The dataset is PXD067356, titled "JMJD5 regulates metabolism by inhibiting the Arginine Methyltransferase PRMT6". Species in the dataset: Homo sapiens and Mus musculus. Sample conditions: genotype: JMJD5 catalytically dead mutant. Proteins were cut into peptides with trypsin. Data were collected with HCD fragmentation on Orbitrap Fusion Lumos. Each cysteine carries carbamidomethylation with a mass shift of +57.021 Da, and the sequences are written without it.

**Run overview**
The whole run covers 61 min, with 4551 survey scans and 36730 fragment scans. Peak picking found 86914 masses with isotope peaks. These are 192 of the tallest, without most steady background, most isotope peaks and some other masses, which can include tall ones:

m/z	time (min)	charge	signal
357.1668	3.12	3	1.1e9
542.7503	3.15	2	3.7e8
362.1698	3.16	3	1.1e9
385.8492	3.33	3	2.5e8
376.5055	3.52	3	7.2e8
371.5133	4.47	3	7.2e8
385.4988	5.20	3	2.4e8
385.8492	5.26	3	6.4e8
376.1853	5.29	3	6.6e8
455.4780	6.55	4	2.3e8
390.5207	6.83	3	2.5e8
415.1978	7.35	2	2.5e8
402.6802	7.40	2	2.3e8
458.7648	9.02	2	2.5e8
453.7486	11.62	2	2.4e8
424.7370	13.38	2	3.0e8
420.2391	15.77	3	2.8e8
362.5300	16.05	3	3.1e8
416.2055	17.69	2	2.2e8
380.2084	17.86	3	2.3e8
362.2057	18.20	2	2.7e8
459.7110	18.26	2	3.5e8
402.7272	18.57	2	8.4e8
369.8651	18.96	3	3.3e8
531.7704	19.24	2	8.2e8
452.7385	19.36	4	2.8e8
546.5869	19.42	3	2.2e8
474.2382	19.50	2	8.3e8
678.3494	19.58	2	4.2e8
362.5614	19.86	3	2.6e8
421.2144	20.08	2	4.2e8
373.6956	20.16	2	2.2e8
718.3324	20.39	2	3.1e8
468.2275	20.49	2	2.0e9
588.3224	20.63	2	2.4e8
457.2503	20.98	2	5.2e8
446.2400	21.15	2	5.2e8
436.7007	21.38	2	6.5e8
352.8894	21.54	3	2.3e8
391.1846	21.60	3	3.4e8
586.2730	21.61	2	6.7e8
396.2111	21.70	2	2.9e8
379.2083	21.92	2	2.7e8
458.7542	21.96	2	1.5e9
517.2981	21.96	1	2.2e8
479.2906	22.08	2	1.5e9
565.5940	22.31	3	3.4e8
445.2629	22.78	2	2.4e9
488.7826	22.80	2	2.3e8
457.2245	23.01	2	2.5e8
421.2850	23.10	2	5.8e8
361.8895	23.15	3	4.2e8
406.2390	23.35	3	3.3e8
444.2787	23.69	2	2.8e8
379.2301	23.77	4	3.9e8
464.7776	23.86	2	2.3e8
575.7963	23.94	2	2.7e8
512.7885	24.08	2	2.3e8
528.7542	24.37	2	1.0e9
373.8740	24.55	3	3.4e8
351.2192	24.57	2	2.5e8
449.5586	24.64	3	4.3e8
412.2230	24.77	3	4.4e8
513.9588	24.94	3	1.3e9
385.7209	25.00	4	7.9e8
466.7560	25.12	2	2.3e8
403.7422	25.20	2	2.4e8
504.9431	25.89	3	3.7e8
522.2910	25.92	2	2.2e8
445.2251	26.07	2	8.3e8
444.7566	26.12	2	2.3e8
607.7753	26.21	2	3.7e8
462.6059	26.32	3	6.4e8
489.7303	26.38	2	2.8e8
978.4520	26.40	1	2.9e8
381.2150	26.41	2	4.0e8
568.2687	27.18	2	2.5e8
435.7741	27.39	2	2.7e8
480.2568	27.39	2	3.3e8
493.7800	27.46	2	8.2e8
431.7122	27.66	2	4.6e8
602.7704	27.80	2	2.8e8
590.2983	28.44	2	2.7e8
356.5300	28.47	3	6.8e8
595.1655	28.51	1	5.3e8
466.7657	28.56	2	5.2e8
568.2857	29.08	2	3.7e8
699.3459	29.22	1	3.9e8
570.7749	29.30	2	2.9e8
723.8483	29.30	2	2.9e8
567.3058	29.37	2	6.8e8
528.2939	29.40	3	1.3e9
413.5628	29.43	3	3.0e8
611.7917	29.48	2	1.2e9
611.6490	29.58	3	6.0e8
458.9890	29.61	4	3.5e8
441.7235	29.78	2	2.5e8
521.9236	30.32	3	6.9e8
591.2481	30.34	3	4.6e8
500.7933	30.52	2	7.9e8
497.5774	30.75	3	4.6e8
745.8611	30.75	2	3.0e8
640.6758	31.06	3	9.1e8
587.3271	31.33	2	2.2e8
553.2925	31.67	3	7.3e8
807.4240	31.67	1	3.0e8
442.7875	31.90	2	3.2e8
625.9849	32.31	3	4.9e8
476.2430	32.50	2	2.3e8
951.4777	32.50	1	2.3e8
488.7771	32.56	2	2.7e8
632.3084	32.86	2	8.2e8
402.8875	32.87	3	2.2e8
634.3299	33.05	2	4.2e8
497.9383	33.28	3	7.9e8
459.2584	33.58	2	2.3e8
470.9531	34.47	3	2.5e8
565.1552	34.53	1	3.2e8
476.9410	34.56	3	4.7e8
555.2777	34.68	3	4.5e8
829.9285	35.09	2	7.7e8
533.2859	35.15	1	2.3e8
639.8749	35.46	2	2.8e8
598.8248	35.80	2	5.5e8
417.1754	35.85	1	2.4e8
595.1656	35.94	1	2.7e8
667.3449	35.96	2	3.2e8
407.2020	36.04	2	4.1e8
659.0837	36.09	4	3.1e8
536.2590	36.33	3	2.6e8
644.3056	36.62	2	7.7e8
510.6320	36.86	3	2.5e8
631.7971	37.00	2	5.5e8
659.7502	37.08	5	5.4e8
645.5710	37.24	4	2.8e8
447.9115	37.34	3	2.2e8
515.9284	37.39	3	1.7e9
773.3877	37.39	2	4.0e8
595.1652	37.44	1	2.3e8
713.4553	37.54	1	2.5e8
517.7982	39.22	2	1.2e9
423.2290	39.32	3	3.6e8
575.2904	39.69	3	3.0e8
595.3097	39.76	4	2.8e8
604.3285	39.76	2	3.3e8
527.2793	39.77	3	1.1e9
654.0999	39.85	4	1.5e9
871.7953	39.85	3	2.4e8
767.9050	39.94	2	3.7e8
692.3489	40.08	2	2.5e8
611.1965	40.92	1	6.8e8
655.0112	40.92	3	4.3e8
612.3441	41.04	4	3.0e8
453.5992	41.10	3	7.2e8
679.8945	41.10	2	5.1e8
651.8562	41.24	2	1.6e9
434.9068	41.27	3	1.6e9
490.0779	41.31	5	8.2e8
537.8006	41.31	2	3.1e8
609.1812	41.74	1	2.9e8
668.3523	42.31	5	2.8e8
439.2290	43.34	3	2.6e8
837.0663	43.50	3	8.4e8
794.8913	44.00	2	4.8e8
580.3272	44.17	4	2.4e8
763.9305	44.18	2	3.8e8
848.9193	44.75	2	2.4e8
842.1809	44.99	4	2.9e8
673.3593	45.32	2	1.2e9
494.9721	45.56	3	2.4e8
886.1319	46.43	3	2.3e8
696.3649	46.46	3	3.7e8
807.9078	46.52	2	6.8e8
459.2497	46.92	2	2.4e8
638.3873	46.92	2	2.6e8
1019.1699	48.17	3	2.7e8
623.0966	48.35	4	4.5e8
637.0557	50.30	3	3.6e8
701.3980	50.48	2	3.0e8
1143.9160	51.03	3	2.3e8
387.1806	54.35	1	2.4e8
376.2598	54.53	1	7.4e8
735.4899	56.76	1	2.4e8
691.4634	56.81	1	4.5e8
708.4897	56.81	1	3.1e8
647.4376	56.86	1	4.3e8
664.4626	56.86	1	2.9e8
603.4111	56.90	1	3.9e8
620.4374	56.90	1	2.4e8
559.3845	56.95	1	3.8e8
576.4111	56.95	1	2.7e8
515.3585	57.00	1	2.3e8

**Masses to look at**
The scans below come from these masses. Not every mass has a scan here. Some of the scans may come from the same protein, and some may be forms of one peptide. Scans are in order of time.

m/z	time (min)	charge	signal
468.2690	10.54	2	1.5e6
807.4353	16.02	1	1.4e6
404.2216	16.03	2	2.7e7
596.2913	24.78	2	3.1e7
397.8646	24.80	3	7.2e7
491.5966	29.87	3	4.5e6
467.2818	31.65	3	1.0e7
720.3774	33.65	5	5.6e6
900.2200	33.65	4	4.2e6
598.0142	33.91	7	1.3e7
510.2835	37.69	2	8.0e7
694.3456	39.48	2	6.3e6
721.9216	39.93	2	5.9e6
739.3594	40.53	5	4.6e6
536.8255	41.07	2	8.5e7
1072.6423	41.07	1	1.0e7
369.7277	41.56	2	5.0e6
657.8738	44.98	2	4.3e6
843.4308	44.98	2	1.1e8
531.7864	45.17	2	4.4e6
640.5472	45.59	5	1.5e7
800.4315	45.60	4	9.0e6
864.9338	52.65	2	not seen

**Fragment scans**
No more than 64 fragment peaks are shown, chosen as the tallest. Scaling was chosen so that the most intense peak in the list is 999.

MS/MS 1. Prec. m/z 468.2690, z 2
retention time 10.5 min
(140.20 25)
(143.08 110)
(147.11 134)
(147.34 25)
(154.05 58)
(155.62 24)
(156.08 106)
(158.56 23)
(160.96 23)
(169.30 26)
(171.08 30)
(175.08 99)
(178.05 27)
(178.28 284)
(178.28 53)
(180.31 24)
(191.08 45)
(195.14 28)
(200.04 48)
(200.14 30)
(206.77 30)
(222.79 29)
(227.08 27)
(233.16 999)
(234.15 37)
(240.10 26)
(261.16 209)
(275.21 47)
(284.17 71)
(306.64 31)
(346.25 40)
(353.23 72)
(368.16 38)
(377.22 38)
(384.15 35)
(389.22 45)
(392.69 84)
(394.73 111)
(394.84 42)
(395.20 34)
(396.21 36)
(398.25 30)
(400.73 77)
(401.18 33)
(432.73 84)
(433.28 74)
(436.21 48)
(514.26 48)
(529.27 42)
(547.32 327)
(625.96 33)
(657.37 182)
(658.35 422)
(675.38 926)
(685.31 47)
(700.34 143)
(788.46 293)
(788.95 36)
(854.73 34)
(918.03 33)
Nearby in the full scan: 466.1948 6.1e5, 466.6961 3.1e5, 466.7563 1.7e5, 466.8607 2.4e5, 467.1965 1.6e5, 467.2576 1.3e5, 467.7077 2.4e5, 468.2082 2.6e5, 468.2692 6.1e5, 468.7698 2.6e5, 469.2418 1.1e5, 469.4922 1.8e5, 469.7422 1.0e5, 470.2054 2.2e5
Putative peptide: FLQNSAKK [99%]
Protein: Little elongation complex subunit 2 (ICE2, Q659A1)
Labelled peaks: 147.11 -> y1, 200.14 -> internal AK, 233.16 -> a2, 261.16 -> b2, 275.21 -> y2, 346.25 -> y3, 389.22 -> b3, 394.73 -> y7(2+), 401.18 -> internal QNSA, 433.28 -> y4, 547.32 -> y5, 657.37 -> y6-H2O, 658.35 -> y6-NH3, 675.38 -> y6, 788.46 -> y7

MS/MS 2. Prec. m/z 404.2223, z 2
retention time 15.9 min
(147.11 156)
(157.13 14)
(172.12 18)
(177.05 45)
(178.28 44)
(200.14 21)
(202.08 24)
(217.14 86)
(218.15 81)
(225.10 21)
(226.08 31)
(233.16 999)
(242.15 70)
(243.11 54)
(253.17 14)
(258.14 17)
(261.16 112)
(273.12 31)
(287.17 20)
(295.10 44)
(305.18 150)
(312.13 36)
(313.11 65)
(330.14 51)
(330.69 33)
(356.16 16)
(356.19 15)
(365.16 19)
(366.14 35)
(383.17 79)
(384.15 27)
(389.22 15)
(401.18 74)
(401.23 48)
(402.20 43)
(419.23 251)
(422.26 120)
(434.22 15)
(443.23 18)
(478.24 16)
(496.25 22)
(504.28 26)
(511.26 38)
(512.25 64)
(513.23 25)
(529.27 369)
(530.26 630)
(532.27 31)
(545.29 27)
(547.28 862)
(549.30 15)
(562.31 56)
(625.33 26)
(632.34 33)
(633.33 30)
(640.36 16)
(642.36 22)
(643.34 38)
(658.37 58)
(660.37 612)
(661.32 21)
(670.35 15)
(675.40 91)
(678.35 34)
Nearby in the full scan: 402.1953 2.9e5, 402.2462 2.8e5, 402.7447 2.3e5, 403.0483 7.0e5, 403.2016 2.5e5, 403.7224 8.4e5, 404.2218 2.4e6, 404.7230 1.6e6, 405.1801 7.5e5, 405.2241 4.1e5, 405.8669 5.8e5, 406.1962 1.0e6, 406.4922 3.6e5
Compared with scan 1, the neutral mass is about 128.09 Da lighter. Recurring here: scan 1's b2, b3 and y1. Shifted by that mass: scan 1's y3 to 218.15 (y2 here), y4 to 305.18 (y3 here), y5 to 419.23 (y4 here), y6 to 547.28 (y5 here), y7 to 660.37 (y6 here).
Putative peptide: FLQNSAK [99%]
Protein: Little elongation complex subunit 2 (ICE2, Q659A1)
Labelled peaks: 147.11 -> y1, 200.14 -> y2-H2O, 202.08 -> internal NS, 218.15 -> y2, 233.16 -> a2, 242.15 -> internal LQ, 243.11 -> internal QN, 261.16 -> b2, 273.12 -> internal NSA, 287.17 -> y3-H2O, 305.18 -> y3, 312.13 -> internal QNS-H2O, 330.14 -> internal QNS, 330.69 -> y6(2+), 356.19 -> internal LQN, 389.22 -> b3, 401.18 -> internal QNSA, 402.20 -> y4-NH3, 419.23 -> y4, 443.23 -> internal LQNS, 529.27 -> y5-H2O, 530.26 -> y5-NH3, 547.28 -> y5, 642.36 -> y6-H2O, 643.34 -> y6-NH3, 660.37 -> y6, 661.32 -> b6

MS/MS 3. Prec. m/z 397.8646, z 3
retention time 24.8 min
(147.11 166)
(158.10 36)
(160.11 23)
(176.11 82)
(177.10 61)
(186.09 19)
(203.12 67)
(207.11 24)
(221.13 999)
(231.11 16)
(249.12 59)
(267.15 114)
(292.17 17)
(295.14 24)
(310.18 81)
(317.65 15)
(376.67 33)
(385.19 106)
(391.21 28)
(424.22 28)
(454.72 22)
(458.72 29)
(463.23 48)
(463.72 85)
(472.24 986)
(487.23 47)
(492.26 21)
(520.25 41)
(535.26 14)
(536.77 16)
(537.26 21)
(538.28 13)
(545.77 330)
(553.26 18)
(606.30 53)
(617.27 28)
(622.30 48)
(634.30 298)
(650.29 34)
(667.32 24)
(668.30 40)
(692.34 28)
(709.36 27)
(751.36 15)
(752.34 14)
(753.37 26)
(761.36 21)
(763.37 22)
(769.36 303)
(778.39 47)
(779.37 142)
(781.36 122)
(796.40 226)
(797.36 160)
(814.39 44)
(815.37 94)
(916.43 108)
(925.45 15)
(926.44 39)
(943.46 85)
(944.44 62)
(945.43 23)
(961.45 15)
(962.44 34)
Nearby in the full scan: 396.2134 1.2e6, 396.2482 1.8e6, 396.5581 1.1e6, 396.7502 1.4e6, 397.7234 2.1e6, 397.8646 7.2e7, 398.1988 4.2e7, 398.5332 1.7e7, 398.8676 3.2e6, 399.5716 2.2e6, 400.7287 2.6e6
Putative peptide: TFFSRENYK [99%]
Protein: Little elongation complex subunit 2 (ICE2, Q659A1)
Labelled peaks: 147.11 -> y1, 221.13 -> a2, 231.11 -> b2-H2O, 249.12 -> b2, 267.15 -> internal FF-CO, 292.17 -> y2-H2O, 295.14 -> internal FF, 310.18 -> y2, 391.21 -> internal FSR, 424.22 -> y3, 463.23 -> y7-H2O(2+), 463.72 -> y7-NH3(2+), 472.24 -> y7(2+), 487.23 -> internal SREN, 520.25 -> internal FSRE, 535.26 -> y4-H2O, 536.77 -> y8-H2O(2+), 537.26 -> y8-H2O(2+) M+1, 538.28 -> internal FFSR, 545.77 -> y8(2+), 553.26 -> y4, 622.30 -> b5-NH3, 692.34 -> y5-NH3, 709.36 -> y5, 778.39 -> y6-H2O, 779.37 -> y6-NH3, 796.40 -> y6, 925.45 -> y7-H2O, 926.44 -> y7-NH3, 943.46 -> y7

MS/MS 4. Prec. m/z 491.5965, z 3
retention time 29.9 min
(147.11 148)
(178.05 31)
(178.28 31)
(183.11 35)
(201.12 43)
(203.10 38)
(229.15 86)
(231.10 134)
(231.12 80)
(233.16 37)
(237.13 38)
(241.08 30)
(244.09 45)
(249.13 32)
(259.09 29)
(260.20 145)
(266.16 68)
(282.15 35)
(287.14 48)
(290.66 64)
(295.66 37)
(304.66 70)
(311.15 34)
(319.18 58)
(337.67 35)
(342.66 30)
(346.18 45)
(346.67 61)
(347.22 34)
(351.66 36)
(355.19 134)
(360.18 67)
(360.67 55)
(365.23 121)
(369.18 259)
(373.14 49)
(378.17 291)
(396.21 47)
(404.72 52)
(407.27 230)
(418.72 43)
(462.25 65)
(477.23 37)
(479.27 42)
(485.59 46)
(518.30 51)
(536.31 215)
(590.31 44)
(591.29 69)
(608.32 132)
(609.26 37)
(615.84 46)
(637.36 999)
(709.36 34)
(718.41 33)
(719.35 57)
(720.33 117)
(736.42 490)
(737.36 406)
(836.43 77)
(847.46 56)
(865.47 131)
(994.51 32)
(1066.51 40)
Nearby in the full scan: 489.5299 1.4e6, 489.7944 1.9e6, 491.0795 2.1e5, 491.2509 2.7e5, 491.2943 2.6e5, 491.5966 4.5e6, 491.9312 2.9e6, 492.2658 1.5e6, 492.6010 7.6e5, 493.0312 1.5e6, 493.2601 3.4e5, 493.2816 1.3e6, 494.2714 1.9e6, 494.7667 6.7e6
Putative peptide: KHVNEEVTEFLK [99%]
Protein: Little elongation complex subunit 2 (ICE2, Q659A1)
Labelled peaks: 147.11 -> y1, 183.11 -> internal VT-H2O, 201.12 -> internal VT, 203.10 -> internal TE-CO, 231.10 -> internal TE, 237.13 -> internal HV, 241.08 -> internal EE-H2O, 244.09 -> internal NE, 249.13 -> b2-NH3, 259.09 -> internal EE, 260.20 -> y2, 266.16 -> b2, 295.66 -> b5-H2O(2+), 304.66 -> b5(2+), 319.18 -> y5(2+), 347.22 -> b3-H2O, 360.18 -> b6-H2O(2+), 360.67 -> b6-NH3(2+), 365.23 -> b3, 369.18 -> b6(2+), 373.14 -> internal NEE, 378.17 -> internal TEF, 407.27 -> y3, 418.72 -> b7(2+), 462.25 -> b4-NH3, 477.23 -> internal VTEF, 479.27 -> b4, 485.59 -> precursor-H2O(3+), 518.30 -> y4-H2O, 536.31 -> y4, 590.31 -> b5-H2O, 591.29 -> b5-NH3, 608.32 -> b5, 637.36 -> y5, 709.36 -> a6, 718.41 -> y6-H2O, 719.35 -> b6-H2O, 720.33 -> b6-NH3, 736.42 -> y6, 737.36 -> b6, 836.43 -> b7, 847.46 -> y7-H2O, 865.47 -> y7, 994.51 -> y8, 1066.51 -> b9

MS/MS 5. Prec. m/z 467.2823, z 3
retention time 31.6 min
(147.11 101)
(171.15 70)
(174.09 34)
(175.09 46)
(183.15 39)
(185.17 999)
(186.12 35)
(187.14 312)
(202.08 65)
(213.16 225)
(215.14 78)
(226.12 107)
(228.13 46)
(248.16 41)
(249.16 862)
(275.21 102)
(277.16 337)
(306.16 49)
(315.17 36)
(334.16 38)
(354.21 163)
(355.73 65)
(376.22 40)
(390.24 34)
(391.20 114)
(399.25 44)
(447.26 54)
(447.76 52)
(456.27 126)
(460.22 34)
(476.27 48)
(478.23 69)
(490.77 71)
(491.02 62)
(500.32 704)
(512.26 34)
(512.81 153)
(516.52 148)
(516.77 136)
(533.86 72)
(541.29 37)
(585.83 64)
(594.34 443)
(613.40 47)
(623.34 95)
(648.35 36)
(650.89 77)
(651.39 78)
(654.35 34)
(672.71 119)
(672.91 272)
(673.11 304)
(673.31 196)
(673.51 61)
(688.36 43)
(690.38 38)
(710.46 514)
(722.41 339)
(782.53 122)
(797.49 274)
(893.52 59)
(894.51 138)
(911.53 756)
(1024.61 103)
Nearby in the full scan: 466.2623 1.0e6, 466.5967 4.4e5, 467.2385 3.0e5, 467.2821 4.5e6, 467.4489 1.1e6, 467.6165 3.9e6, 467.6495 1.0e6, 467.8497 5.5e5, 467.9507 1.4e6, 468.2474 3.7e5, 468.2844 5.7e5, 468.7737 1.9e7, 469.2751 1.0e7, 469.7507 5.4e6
Putative peptide: VIYINSPLPQKK [99%]
Protein: Little elongation complex subunit 2 (ICE2, Q659A1)
Labelled peaks: 147.11 -> y1, 174.09 -> internal NS-CO, 185.17 -> a2, 202.08 -> internal NS, 213.16 -> b2, 226.12 -> internal PQ, 228.13 -> internal IN, 249.16 -> internal IY-CO, 275.21 -> y2, 277.16 -> internal IY, 315.17 -> internal INS, 354.21 -> internal PQK, 355.73 -> y6(2+), 376.22 -> b3, 390.24 -> y7-H2O(2+), 391.20 -> internal YIN, 399.25 -> y7(2+), 447.26 -> y8-H2O(2+), 447.76 -> y8-NH3(2+), 456.27 -> y8(2+), 478.23 -> internal YINS, 500.32 -> y4, 512.81 -> y9(2+), 585.83 -> y10-NH3(2+), 594.34 -> y10(2+), 613.40 -> y5, 650.89 -> y11(2+), 651.39 -> y11(2+) M+1, 690.38 -> b6, 710.46 -> y6, 797.49 -> y7, 893.52 -> y8-H2O, 894.51 -> y8-NH3, 911.53 -> y8, 1024.61 -> y9

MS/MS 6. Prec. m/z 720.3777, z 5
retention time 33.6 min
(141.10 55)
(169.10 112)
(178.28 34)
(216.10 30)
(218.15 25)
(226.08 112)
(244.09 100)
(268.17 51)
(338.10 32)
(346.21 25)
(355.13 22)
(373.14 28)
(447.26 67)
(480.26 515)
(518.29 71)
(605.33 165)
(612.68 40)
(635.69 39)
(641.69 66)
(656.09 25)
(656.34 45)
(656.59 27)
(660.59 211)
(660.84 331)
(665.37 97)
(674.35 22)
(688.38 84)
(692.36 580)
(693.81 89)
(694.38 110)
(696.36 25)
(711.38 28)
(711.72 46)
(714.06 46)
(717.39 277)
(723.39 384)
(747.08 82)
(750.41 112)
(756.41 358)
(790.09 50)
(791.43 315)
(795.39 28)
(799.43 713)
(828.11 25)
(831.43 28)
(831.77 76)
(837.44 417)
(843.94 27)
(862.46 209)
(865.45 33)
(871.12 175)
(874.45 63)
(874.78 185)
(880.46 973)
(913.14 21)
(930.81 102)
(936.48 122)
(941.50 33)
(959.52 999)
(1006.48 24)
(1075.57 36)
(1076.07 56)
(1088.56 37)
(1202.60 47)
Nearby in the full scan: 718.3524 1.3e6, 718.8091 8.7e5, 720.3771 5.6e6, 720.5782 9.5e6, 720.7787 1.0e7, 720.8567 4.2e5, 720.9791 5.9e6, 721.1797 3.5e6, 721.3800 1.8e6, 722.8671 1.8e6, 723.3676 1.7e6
Putative peptide: ELRVLSNRRIGENLNASASSVENEPAVSSATQAK [99%]
Protein: Little elongation complex subunit 2 (ICE2, Q659A1)
Labelled peaks: 141.10 -> internal PA-CO, 169.10 -> internal PA, 216.10 -> internal EN-CO, 218.15 -> y2, 226.08 -> internal EN-H2O, 244.09 -> internal EN, 268.17 -> internal PAV, 346.21 -> y3, 355.13 -> internal ENE-H2O, 373.14 -> internal ENE, 447.26 -> y4, 480.26 -> y10(2+), 518.29 -> y5, 605.33 -> y6, 612.68 -> b16(3+), 641.69 -> b17(3+), 665.37 -> b18(3+), 674.35 -> y7-H2O, 692.36 -> y7, 694.38 -> b19(3+), 723.39 -> b20(3+), 756.41 -> b21(3+), 791.43 -> y8, 799.43 -> b22(3+), 837.44 -> b23(3+), 862.46 -> y9, 880.46 -> b24(3+), 936.48 -> b26(3+), 941.50 -> y10-H2O, 959.52 -> y10, 1075.57 -> b20-H2O(2+), 1076.07 -> b20-NH3(2+), 1088.56 -> y11, 1202.60 -> y12

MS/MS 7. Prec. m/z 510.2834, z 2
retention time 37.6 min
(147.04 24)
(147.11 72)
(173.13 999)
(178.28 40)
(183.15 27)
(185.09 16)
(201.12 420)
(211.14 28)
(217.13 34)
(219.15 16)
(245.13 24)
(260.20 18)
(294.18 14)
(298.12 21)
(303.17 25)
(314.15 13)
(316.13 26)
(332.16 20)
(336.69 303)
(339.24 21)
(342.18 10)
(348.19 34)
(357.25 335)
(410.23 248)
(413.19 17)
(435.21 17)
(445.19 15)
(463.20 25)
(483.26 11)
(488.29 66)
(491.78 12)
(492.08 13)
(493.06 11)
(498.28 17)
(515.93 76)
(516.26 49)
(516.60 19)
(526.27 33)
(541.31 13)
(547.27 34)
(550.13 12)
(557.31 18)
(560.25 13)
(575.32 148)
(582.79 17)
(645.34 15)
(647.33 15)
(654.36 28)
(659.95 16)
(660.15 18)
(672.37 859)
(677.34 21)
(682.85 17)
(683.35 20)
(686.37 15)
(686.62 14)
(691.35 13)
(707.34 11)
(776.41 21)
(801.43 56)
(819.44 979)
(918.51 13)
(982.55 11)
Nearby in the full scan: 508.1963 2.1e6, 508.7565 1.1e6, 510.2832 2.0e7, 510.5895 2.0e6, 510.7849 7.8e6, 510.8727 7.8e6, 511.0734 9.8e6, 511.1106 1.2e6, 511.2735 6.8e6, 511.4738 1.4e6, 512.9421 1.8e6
Putative peptide: TVFPSMPIK [99%]
Protein: Little elongation complex subunit 2 (ICE2, Q659A1)
Labelled peaks: 147.11 -> y1, 173.13 -> a2, 183.15 -> internal PI-CO, 185.09 -> internal PS, 201.12 -> b2, 211.14 -> internal PI, 217.13 -> internal FP-CO, 245.13 -> internal FP, 260.20 -> y2, 298.12 -> internal PSM-H2O, 314.15 -> internal FPS-H2O, 316.13 -> internal PSM, 332.16 -> internal FPS, 336.69 -> y6(2+), 339.24 -> y3-H2O, 342.18 -> internal MPI, 348.19 -> b3, 357.25 -> y3, 410.23 -> y7(2+), 413.19 -> internal PSMP, 463.20 -> internal FPSM, 488.29 -> y4, 526.27 -> internal PSMPI, 557.31 -> y5-H2O, 575.32 -> y5, 654.36 -> y6-H2O, 672.37 -> y6, 801.43 -> y7-H2O, 819.44 -> y7, 918.51 -> y8

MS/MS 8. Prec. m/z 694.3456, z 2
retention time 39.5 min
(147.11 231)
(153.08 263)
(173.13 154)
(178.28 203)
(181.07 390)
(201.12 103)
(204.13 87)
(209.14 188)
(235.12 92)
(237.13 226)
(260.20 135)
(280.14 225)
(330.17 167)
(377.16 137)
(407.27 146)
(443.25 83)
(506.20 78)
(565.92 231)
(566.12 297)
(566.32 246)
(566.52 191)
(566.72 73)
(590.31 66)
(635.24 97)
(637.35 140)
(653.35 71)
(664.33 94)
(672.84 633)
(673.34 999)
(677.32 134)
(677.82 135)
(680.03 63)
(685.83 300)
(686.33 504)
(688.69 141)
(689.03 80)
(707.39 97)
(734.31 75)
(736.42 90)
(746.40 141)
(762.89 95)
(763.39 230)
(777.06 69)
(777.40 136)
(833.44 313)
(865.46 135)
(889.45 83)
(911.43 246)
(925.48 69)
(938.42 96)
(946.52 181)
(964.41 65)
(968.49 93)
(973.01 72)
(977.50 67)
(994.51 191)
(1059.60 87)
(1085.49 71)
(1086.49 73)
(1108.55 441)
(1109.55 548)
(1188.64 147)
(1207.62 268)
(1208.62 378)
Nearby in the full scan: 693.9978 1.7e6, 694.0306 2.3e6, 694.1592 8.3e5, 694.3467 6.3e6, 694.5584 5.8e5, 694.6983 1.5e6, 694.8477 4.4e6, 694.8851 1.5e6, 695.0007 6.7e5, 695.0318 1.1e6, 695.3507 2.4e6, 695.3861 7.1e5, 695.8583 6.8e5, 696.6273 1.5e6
Compared with scan 4, the neutral mass is about 85.09 Da lighter. The peaks in common include scan 4's y1, y2, y3, y5, y6, y7 and y8. Shifted by that mass: that scan's b2 to 181.07 (b1 here), b3 to 280.14 (b2 here).
Putative peptide: (+43.01)-HVNEEVTEFLK [90%]
Protein: Little elongation complex subunit 2 (ICE2, Q659A1)
Labelled peaks: 147.11 -> y1, 153.08 -> a1, 181.07 -> b1, 260.20 -> y2, 280.14 -> b2, 330.17 -> internal EVT, 377.16 -> b3-NH3, 407.27 -> y3, 506.20 -> b4-NH3, 635.24 -> b5-NH3, 637.35 -> y5, 685.83 -> precursor-NH3(2+), 734.31 -> b6-NH3, 736.42 -> y6, 865.46 -> y7, 964.41 -> b8-NH3, 994.51 -> y8, 1108.55 -> y9, 1109.55 -> y9 M+1, 1207.62 -> y10, 1208.62 -> y10 M+1

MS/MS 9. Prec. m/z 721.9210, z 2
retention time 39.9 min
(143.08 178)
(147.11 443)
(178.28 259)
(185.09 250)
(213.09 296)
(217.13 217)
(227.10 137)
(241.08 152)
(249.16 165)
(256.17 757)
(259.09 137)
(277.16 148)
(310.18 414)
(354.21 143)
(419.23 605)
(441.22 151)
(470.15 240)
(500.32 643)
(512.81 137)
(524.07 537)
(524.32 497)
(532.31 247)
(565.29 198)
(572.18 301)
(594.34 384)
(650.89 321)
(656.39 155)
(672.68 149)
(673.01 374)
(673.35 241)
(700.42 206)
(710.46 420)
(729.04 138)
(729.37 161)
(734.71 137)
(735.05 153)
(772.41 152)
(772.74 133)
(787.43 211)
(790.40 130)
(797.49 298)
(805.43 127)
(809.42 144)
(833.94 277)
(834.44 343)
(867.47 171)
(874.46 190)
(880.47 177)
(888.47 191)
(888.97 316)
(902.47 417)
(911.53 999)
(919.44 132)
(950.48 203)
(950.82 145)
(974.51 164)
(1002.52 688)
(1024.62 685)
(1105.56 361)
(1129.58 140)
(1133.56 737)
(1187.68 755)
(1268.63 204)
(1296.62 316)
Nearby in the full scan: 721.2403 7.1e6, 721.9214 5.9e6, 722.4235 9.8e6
Against scan 5, the neutral mass is about 43.00 Da heavier. Shared peaks include that scan's y4, y6, y7, y8, y9, y9(2+), y10(2+) and y11(2+). Moved by the same mass: scan 5's b2 to 256.17, b3 to 419.23.
Putative peptide: (+43.01)-VIYINSPLPQKK [90%]
Protein: Little elongation complex subunit 2 (ICE2, Q659A1)
Labelled peaks: 143.08 -> b1, 147.11 -> y1, 256.17 -> b2, 354.21 -> internal PQK, 419.23 -> b3, 500.32 -> y4, 512.81 -> y9(2+), 532.31 -> b4, 594.34 -> y10(2+), 650.89 -> y11(2+), 710.46 -> y6, 797.49 -> y7, 911.53 -> y8, 1024.62 -> y9, 1187.68 -> y10

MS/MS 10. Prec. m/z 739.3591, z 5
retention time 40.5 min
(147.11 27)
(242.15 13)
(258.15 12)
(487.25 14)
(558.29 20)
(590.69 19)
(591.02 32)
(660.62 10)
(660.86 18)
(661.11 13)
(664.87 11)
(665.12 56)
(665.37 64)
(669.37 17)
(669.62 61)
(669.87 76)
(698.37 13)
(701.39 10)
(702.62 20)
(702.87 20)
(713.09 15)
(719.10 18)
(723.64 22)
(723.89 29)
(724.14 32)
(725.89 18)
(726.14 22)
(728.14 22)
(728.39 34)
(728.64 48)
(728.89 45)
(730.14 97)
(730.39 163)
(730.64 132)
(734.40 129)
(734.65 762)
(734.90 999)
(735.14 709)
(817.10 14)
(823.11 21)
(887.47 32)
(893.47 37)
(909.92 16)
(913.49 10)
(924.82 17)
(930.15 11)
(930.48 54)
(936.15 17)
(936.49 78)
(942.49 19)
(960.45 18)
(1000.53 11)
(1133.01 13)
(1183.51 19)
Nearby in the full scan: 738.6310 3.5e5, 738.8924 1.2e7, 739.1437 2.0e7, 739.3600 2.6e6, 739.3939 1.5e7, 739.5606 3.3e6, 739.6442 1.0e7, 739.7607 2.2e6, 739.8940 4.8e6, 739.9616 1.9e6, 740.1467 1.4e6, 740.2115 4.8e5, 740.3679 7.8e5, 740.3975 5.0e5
Putative peptide: LQLSKDDIATIETSEQTAEAMHYDISKDPNAEK picked at isotope +1 [60%] or anything else [40%]
Protein: Little elongation complex subunit 2 (ICE2, Q659A1), if the peptide is right
Labelled peaks: 147.11 -> y1, 242.15 -> b2, 258.15 -> y2-H2O, 558.29 -> y5, 909.92 -> y16(2+), 913.49 -> b8, 960.45 -> y17(2+)

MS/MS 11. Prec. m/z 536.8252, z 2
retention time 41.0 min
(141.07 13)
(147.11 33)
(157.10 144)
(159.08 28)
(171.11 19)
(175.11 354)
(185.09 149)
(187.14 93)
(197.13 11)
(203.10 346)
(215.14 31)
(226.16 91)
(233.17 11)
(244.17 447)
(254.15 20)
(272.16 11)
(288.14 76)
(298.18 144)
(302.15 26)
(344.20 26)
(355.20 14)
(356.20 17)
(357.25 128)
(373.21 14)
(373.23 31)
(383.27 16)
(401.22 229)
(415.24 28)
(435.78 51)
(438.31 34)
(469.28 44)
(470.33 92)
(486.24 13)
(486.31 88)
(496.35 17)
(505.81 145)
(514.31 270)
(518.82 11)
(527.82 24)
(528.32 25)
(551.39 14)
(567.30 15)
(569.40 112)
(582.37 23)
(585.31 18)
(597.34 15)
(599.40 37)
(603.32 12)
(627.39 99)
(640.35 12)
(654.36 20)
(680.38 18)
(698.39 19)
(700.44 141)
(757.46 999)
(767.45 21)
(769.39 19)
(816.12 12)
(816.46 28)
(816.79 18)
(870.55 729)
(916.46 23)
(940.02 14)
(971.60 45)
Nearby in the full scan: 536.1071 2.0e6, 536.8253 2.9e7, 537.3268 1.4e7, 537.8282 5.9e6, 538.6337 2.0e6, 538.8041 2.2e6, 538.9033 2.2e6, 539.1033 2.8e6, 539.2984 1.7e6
Putative peptide: TTIGMVLLPK [99%]
Protein: Little elongation complex subunit 2 (ICE2, Q659A1)
Labelled peaks: 147.11 -> y1, 171.11 -> internal IG, 175.11 -> a2, 185.09 -> b2-H2O, 187.14 -> internal TI-CO, 197.13 -> internal TI-H2O, 203.10 -> b2, 215.14 -> internal TI, 226.16 -> y2-H2O, 244.17 -> y2, 254.15 -> internal TIG-H2O, 272.16 -> internal TIG, 288.14 -> internal GMV, 298.18 -> b3-H2O, 302.15 -> internal IGM, 344.20 -> internal MVL, 355.20 -> b4-H2O, 357.25 -> y3, 373.21 -> b4, 401.22 -> internal IGMV, 435.78 -> y8(2+), 470.33 -> y4, 486.24 -> b5-H2O, 527.82 -> precursor-H2O(2+), 528.32 -> precursor-H2O(2+) M+1, 569.40 -> y5, 585.31 -> b6-H2O, 603.32 -> b6, 698.39 -> b7-H2O, 700.44 -> y6, 757.46 -> y7, 870.55 -> y8, 971.60 -> y9

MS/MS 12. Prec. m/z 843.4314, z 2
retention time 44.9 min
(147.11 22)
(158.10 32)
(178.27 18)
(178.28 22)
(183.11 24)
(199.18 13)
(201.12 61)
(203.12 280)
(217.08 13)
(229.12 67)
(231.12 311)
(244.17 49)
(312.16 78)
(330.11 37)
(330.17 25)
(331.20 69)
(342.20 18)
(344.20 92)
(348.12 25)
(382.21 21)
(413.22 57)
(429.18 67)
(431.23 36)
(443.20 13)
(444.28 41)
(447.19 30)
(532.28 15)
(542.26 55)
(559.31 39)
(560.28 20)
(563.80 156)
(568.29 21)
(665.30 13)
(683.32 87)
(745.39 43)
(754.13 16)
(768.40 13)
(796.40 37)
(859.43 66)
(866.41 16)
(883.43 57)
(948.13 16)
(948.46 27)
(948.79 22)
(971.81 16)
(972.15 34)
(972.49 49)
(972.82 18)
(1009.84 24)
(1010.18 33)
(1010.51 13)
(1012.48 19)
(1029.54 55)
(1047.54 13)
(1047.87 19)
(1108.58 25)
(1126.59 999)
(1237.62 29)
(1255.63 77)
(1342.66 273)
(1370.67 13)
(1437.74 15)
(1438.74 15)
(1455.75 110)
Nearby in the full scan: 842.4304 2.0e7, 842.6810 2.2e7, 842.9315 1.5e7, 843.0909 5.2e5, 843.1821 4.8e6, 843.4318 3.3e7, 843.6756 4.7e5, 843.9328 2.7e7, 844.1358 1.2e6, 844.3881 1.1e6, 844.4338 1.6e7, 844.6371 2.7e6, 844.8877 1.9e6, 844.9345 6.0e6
Putative peptide: MVISEPGLNWDISPK [99%]
Protein: Little elongation complex subunit 2 (ICE2, Q659A1)
Labelled peaks: 147.11 -> y1, 183.11 -> internal IS-H2O, 201.12 -> internal IS, 203.12 -> a2, 217.08 -> internal SE, 229.12 -> internal DI, 231.12 -> b2, 244.17 -> y2, 312.16 -> internal ISE-H2O, 330.17 -> internal ISE, 331.20 -> y3, 344.20 -> b3, 382.21 -> internal PGLN, 413.22 -> b4-H2O, 431.23 -> b4, 444.28 -> y4, 532.28 -> a5, 542.26 -> b5-H2O, 559.31 -> y5, 560.28 -> b5, 563.80 -> y10(2+), 568.29 -> internal PGLNW, 683.32 -> internal PGLNWD, 745.39 -> y6, 859.43 -> y7, 1029.54 -> y9, 1108.58 -> y10-H2O, 1126.59 -> y10, 1237.62 -> y11-H2O, 1255.63 -> y11, 1342.66 -> y12, 1437.74 -> y13-H2O, 1438.74 -> y13-H2O M+1, 1455.75 -> y13

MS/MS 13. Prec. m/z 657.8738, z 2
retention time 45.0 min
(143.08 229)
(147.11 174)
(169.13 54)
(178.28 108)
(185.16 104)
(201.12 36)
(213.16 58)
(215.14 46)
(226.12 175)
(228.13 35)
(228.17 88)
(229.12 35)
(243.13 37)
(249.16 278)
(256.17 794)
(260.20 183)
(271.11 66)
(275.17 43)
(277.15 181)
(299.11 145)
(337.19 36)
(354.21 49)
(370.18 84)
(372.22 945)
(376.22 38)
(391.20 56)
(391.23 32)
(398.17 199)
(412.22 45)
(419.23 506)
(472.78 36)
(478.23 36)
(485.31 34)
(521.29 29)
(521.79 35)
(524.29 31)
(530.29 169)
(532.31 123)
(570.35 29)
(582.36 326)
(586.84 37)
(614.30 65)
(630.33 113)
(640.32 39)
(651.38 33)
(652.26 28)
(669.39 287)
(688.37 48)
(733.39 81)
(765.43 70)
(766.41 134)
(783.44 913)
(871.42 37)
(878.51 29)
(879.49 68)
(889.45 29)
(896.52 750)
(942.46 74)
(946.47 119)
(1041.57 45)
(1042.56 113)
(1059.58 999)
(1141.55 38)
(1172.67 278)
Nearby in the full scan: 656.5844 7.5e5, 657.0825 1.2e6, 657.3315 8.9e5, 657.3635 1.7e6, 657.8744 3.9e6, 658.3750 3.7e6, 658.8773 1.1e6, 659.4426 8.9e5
Relative to scan 9, this peptide measures about 128.09 Da lighter. Recurring here: scan 9's b1, b2, b3, b4 and y1. Shifted by that mass: that scan's y4 to 372.22 (y3 here), y6 to 582.36 (y5 here), y7 to 669.39 (y6 here), y8 to 783.44 (y7 here), y9 to 896.52 (y8 here).
Putative peptide: (+43.01)-VIYINSPLPQK [85%] or anything else [15%]
Protein: Little elongation complex subunit 2 (ICE2, Q659A1)
Labelled peaks: 143.08 -> b1, 147.11 -> y1, 226.12 -> internal PQ, 228.13 -> internal IN, 228.17 -> a2, 249.16 -> internal IY-CO, 256.17 -> b2, 275.17 -> y2, 277.15 -> internal IY, 354.21 -> y3-H2O, 372.22 -> y3, 391.20 -> internal YIN, 391.23 -> a3, 412.22 -> internal INSP, 419.23 -> b3, 478.23 -> internal YINS, 485.31 -> y4, 521.29 -> y9-H2O(2+), 521.79 -> y9-NH3(2+), 530.29 -> y9(2+), 532.31 -> b4, 582.36 -> y5, 586.84 -> y10(2+), 651.38 -> y6-H2O, 669.39 -> y6, 733.39 -> b6, 765.43 -> y7-H2O, 766.41 -> y7-NH3, 783.44 -> y7, 878.51 -> y8-H2O, 879.49 -> y8-NH3, 896.52 -> y8, 1041.57 -> y9-H2O, 1042.56 -> y9-NH3, 1059.58 -> y9, 1172.67 -> y10

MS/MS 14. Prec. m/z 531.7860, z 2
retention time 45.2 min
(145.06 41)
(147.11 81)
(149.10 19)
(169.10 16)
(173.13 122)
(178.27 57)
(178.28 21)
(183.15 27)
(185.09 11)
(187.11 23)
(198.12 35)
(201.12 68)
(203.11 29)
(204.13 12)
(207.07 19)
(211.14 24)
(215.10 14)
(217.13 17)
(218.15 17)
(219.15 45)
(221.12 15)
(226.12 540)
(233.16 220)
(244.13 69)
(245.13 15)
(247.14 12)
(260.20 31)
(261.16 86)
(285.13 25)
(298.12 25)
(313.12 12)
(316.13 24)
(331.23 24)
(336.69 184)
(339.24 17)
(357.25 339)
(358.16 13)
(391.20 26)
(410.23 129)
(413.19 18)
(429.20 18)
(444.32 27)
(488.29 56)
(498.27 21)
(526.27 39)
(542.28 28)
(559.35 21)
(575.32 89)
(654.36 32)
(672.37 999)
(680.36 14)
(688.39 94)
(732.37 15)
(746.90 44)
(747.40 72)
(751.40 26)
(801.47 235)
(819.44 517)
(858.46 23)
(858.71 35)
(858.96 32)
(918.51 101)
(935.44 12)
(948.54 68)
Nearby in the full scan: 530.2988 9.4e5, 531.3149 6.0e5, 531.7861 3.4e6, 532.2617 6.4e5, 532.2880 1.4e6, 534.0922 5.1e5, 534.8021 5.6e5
Compared with scan 7, the neutral mass is about 43.01 Da heavier. The peaks in common include that scan's y3, y4, y5, y6, y6(2+), y7, y7(2+) and y8. Moved by the same mass: that scan's b2 to 244.13, b3 to 391.20.
Putative peptide: (+43.01)-TVFPSMPIK [90%]
Protein: Little elongation complex subunit 2 (ICE2, Q659A1)
Labelled peaks: 145.06 -> b1, 147.11 -> y1, 183.15 -> internal PI-CO, 185.09 -> internal PS, 211.14 -> internal PI, 217.13 -> internal FP-CO, 219.15 -> internal VF-CO, 226.12 -> b2-H2O, 244.13 -> b2, 245.13 -> internal FP, 247.14 -> internal VF, 260.20 -> y2, 298.12 -> internal PSM-H2O, 316.13 -> internal PSM, 336.69 -> y6(2+), 339.24 -> y3-H2O, 357.25 -> y3, 391.20 -> b3, 410.23 -> y7(2+), 413.19 -> internal PSMP, 488.29 -> y4, 526.27 -> internal PSMPI, 575.32 -> y5, 654.36 -> y6-H2O, 672.37 -> y6, 819.44 -> y7, 918.51 -> y8

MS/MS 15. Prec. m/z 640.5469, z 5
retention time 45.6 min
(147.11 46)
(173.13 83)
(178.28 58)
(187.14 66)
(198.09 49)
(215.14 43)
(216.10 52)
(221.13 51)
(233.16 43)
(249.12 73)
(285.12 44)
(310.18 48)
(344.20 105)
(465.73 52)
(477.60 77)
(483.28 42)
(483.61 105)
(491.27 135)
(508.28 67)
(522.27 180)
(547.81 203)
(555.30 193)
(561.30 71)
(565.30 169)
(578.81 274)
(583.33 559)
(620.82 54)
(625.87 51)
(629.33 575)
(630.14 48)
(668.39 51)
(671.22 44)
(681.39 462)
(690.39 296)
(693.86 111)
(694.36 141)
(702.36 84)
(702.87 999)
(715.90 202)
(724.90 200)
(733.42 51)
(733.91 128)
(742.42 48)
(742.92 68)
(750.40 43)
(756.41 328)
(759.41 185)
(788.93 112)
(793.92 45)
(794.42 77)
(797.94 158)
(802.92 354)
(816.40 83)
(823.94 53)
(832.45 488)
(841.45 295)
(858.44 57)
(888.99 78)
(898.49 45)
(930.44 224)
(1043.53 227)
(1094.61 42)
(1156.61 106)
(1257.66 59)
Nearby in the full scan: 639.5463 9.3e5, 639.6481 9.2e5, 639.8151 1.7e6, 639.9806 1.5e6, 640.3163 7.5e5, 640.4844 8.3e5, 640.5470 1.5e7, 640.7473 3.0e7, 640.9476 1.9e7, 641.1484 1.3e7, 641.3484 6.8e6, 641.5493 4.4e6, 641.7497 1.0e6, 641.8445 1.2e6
Putative peptide: LVSRYHPQIALTSQSLFTLLNNHGPTYK [99%]
Protein: Little elongation complex subunit 2 (ICE2, Q659A1)
Labelled peaks: 147.11 -> y1, 187.14 -> internal LT-CO, 198.09 -> internal SQ-H2O, 215.14 -> internal LT, 216.10 -> internal SQ, 221.13 -> internal FT-CO, 249.12 -> internal FT, 310.18 -> y2, 465.73 -> y8(2+), 491.27 -> b8(2+), 508.28 -> y4, 522.27 -> y9(2+), 547.81 -> b9(2+), 561.30 -> b15(3+), 565.30 -> y5, 578.81 -> y10(2+), 583.33 -> b10(2+), 620.82 -> y11-NH3(2+), 629.33 -> y11(2+), 681.39 -> b12-H2O(2+), 690.39 -> b12(2+), 693.86 -> y12-H2O(2+), 694.36 -> y12-NH3(2+), 702.36 -> y6, 702.87 -> y12(2+), 724.90 -> b13-H2O(2+), 733.91 -> b13(2+), 750.40 -> y13-H2O(2+), 756.41 -> b6, 759.41 -> y13(2+), 788.93 -> b14-H2O(2+), 793.92 -> y14-H2O(2+), 794.42 -> y14-NH3(2+), 797.94 -> b14(2+), 802.92 -> y14(2+), 816.40 -> y7, 832.45 -> b15-H2O(2+), 841.45 -> b15(2+), 858.44 -> y15-NH3(2+), 888.99 -> b16-H2O(2+), 930.44 -> y8, 1043.53 -> y9, 1094.61 -> b9, 1156.61 -> y10, 1257.66 -> y11

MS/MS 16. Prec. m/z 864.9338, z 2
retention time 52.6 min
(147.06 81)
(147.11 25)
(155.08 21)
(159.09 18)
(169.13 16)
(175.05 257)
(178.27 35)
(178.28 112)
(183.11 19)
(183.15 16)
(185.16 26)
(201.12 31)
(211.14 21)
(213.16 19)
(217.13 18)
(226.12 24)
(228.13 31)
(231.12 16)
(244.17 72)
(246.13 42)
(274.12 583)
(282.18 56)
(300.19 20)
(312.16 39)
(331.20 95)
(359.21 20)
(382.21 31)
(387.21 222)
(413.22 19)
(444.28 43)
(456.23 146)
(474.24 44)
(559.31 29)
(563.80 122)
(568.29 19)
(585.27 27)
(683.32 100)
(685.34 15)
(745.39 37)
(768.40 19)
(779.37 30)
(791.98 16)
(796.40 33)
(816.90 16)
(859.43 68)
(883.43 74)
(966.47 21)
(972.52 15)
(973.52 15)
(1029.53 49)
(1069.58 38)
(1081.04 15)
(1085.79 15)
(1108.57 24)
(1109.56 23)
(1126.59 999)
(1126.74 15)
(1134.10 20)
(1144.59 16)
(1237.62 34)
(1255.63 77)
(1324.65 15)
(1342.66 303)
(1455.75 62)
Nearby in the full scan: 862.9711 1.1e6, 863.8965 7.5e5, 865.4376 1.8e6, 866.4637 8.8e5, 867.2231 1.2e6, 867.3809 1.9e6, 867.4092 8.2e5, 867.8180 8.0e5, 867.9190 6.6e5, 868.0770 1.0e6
Compared with scan 12, the neutral mass is about 43.00 Da heavier. Recurring here: scan 12's y6, y7, y9, y10, y10(2+), y11, y12 and y13. Shifted by that mass: scan 12's b2 to 274.12, b3 to 387.21, b4 to 474.24.
Putative peptide: (+43.01)-MVISEPGLNWDISPK [90%]
Protein: Little elongation complex subunit 2 (ICE2, Q659A1)
Labelled peaks: 147.06 -> a1, 147.11 -> y1, 155.08 -> internal PG, 159.09 -> imm W, 175.05 -> b1, 183.11 -> internal IS-H2O, 185.16 -> internal VI-CO, 201.12 -> internal IS, 213.16 -> internal VI, 228.13 -> internal LN, 244.17 -> y2, 246.13 -> a2, 274.12 -> b2, 282.18 -> internal VIS-H2O, 300.19 -> internal VIS, 331.20 -> y3, 359.21 -> a3, 382.21 -> internal PGLN, 387.21 -> b3, 444.28 -> y4, 456.23 -> b4-H2O, 474.24 -> b4, 559.31 -> y5, 563.80 -> y10(2+), 568.29 -> internal PGLNW, 585.27 -> b5-H2O, 683.32 -> internal PGLNWD, 745.39 -> y6, 859.43 -> y7, 966.47 -> b9-H2O, 972.52 -> y8, 973.52 -> y8 M+1, 1029.53 -> y9, 1108.57 -> y10-H2O, 1109.56 -> y10-NH3, 1126.59 -> y10, 1237.62 -> y11-H2O, 1255.63 -> y11, 1324.65 -> y12-H2O, 1342.66 -> y12, 1455.75 -> y13

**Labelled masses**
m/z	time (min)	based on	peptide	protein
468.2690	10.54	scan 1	FLQNSAKK	ICE2
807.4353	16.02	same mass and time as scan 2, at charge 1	FLQNSAK	ICE2
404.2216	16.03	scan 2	FLQNSAK	ICE2
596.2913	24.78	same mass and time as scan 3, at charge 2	TFFSRENYK	ICE2
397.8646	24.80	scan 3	TFFSRENYK	ICE2
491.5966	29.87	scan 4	KHVNEEVTEFLK	ICE2
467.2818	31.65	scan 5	VIYINSPLPQKK	ICE2
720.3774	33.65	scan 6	ELRVLSNRRIGENLNASASSVENEPAVSSATQAK	ICE2
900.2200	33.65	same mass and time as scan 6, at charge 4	ELRVLSNRRIGENLNASASSVENEPAVSSATQAK	ICE2
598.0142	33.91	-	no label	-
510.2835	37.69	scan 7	TVFPSMPIK	ICE2
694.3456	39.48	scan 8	(+43.01)-HVNEEVTEFLK	ICE2
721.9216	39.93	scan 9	(+43.01)-VIYINSPLPQKK	ICE2
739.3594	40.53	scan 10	LQLSKDDIATIETSEQTAEAMHYDISKDPNAEK picked at isotope +1 (uncertain)	ICE2, if the peptide is right
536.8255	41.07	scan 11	TTIGMVLLPK	ICE2
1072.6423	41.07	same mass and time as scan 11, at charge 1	TTIGMVLLPK	ICE2
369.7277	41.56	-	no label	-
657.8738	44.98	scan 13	(+43.01)-VIYINSPLPQK	ICE2
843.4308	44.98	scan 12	MVISEPGLNWDISPK	ICE2
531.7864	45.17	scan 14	(+43.01)-TVFPSMPIK	ICE2
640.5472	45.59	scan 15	LVSRYHPQIALTSQSLFTLLNNHGPTYK	ICE2
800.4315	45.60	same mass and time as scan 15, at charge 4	LVSRYHPQIALTSQSLFTLLNNHGPTYK	ICE2
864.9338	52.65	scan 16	(+43.01)-MVISEPGLNWDISPK	ICE2

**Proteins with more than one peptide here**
- Scans 1, 2, 3, 4, 5, 6, 7, 8, 9, 11, 12, 13, 14, 15 and 16: 12 peptides of Little elongation complex subunit 2 (ICE2, Q659A1). These scans cover residues 5-19, 24-32, 42-75, 80-89, 140-159, 230-238, 272-299 and 321-332 of its 982 residues. Scan 10 may belong here too.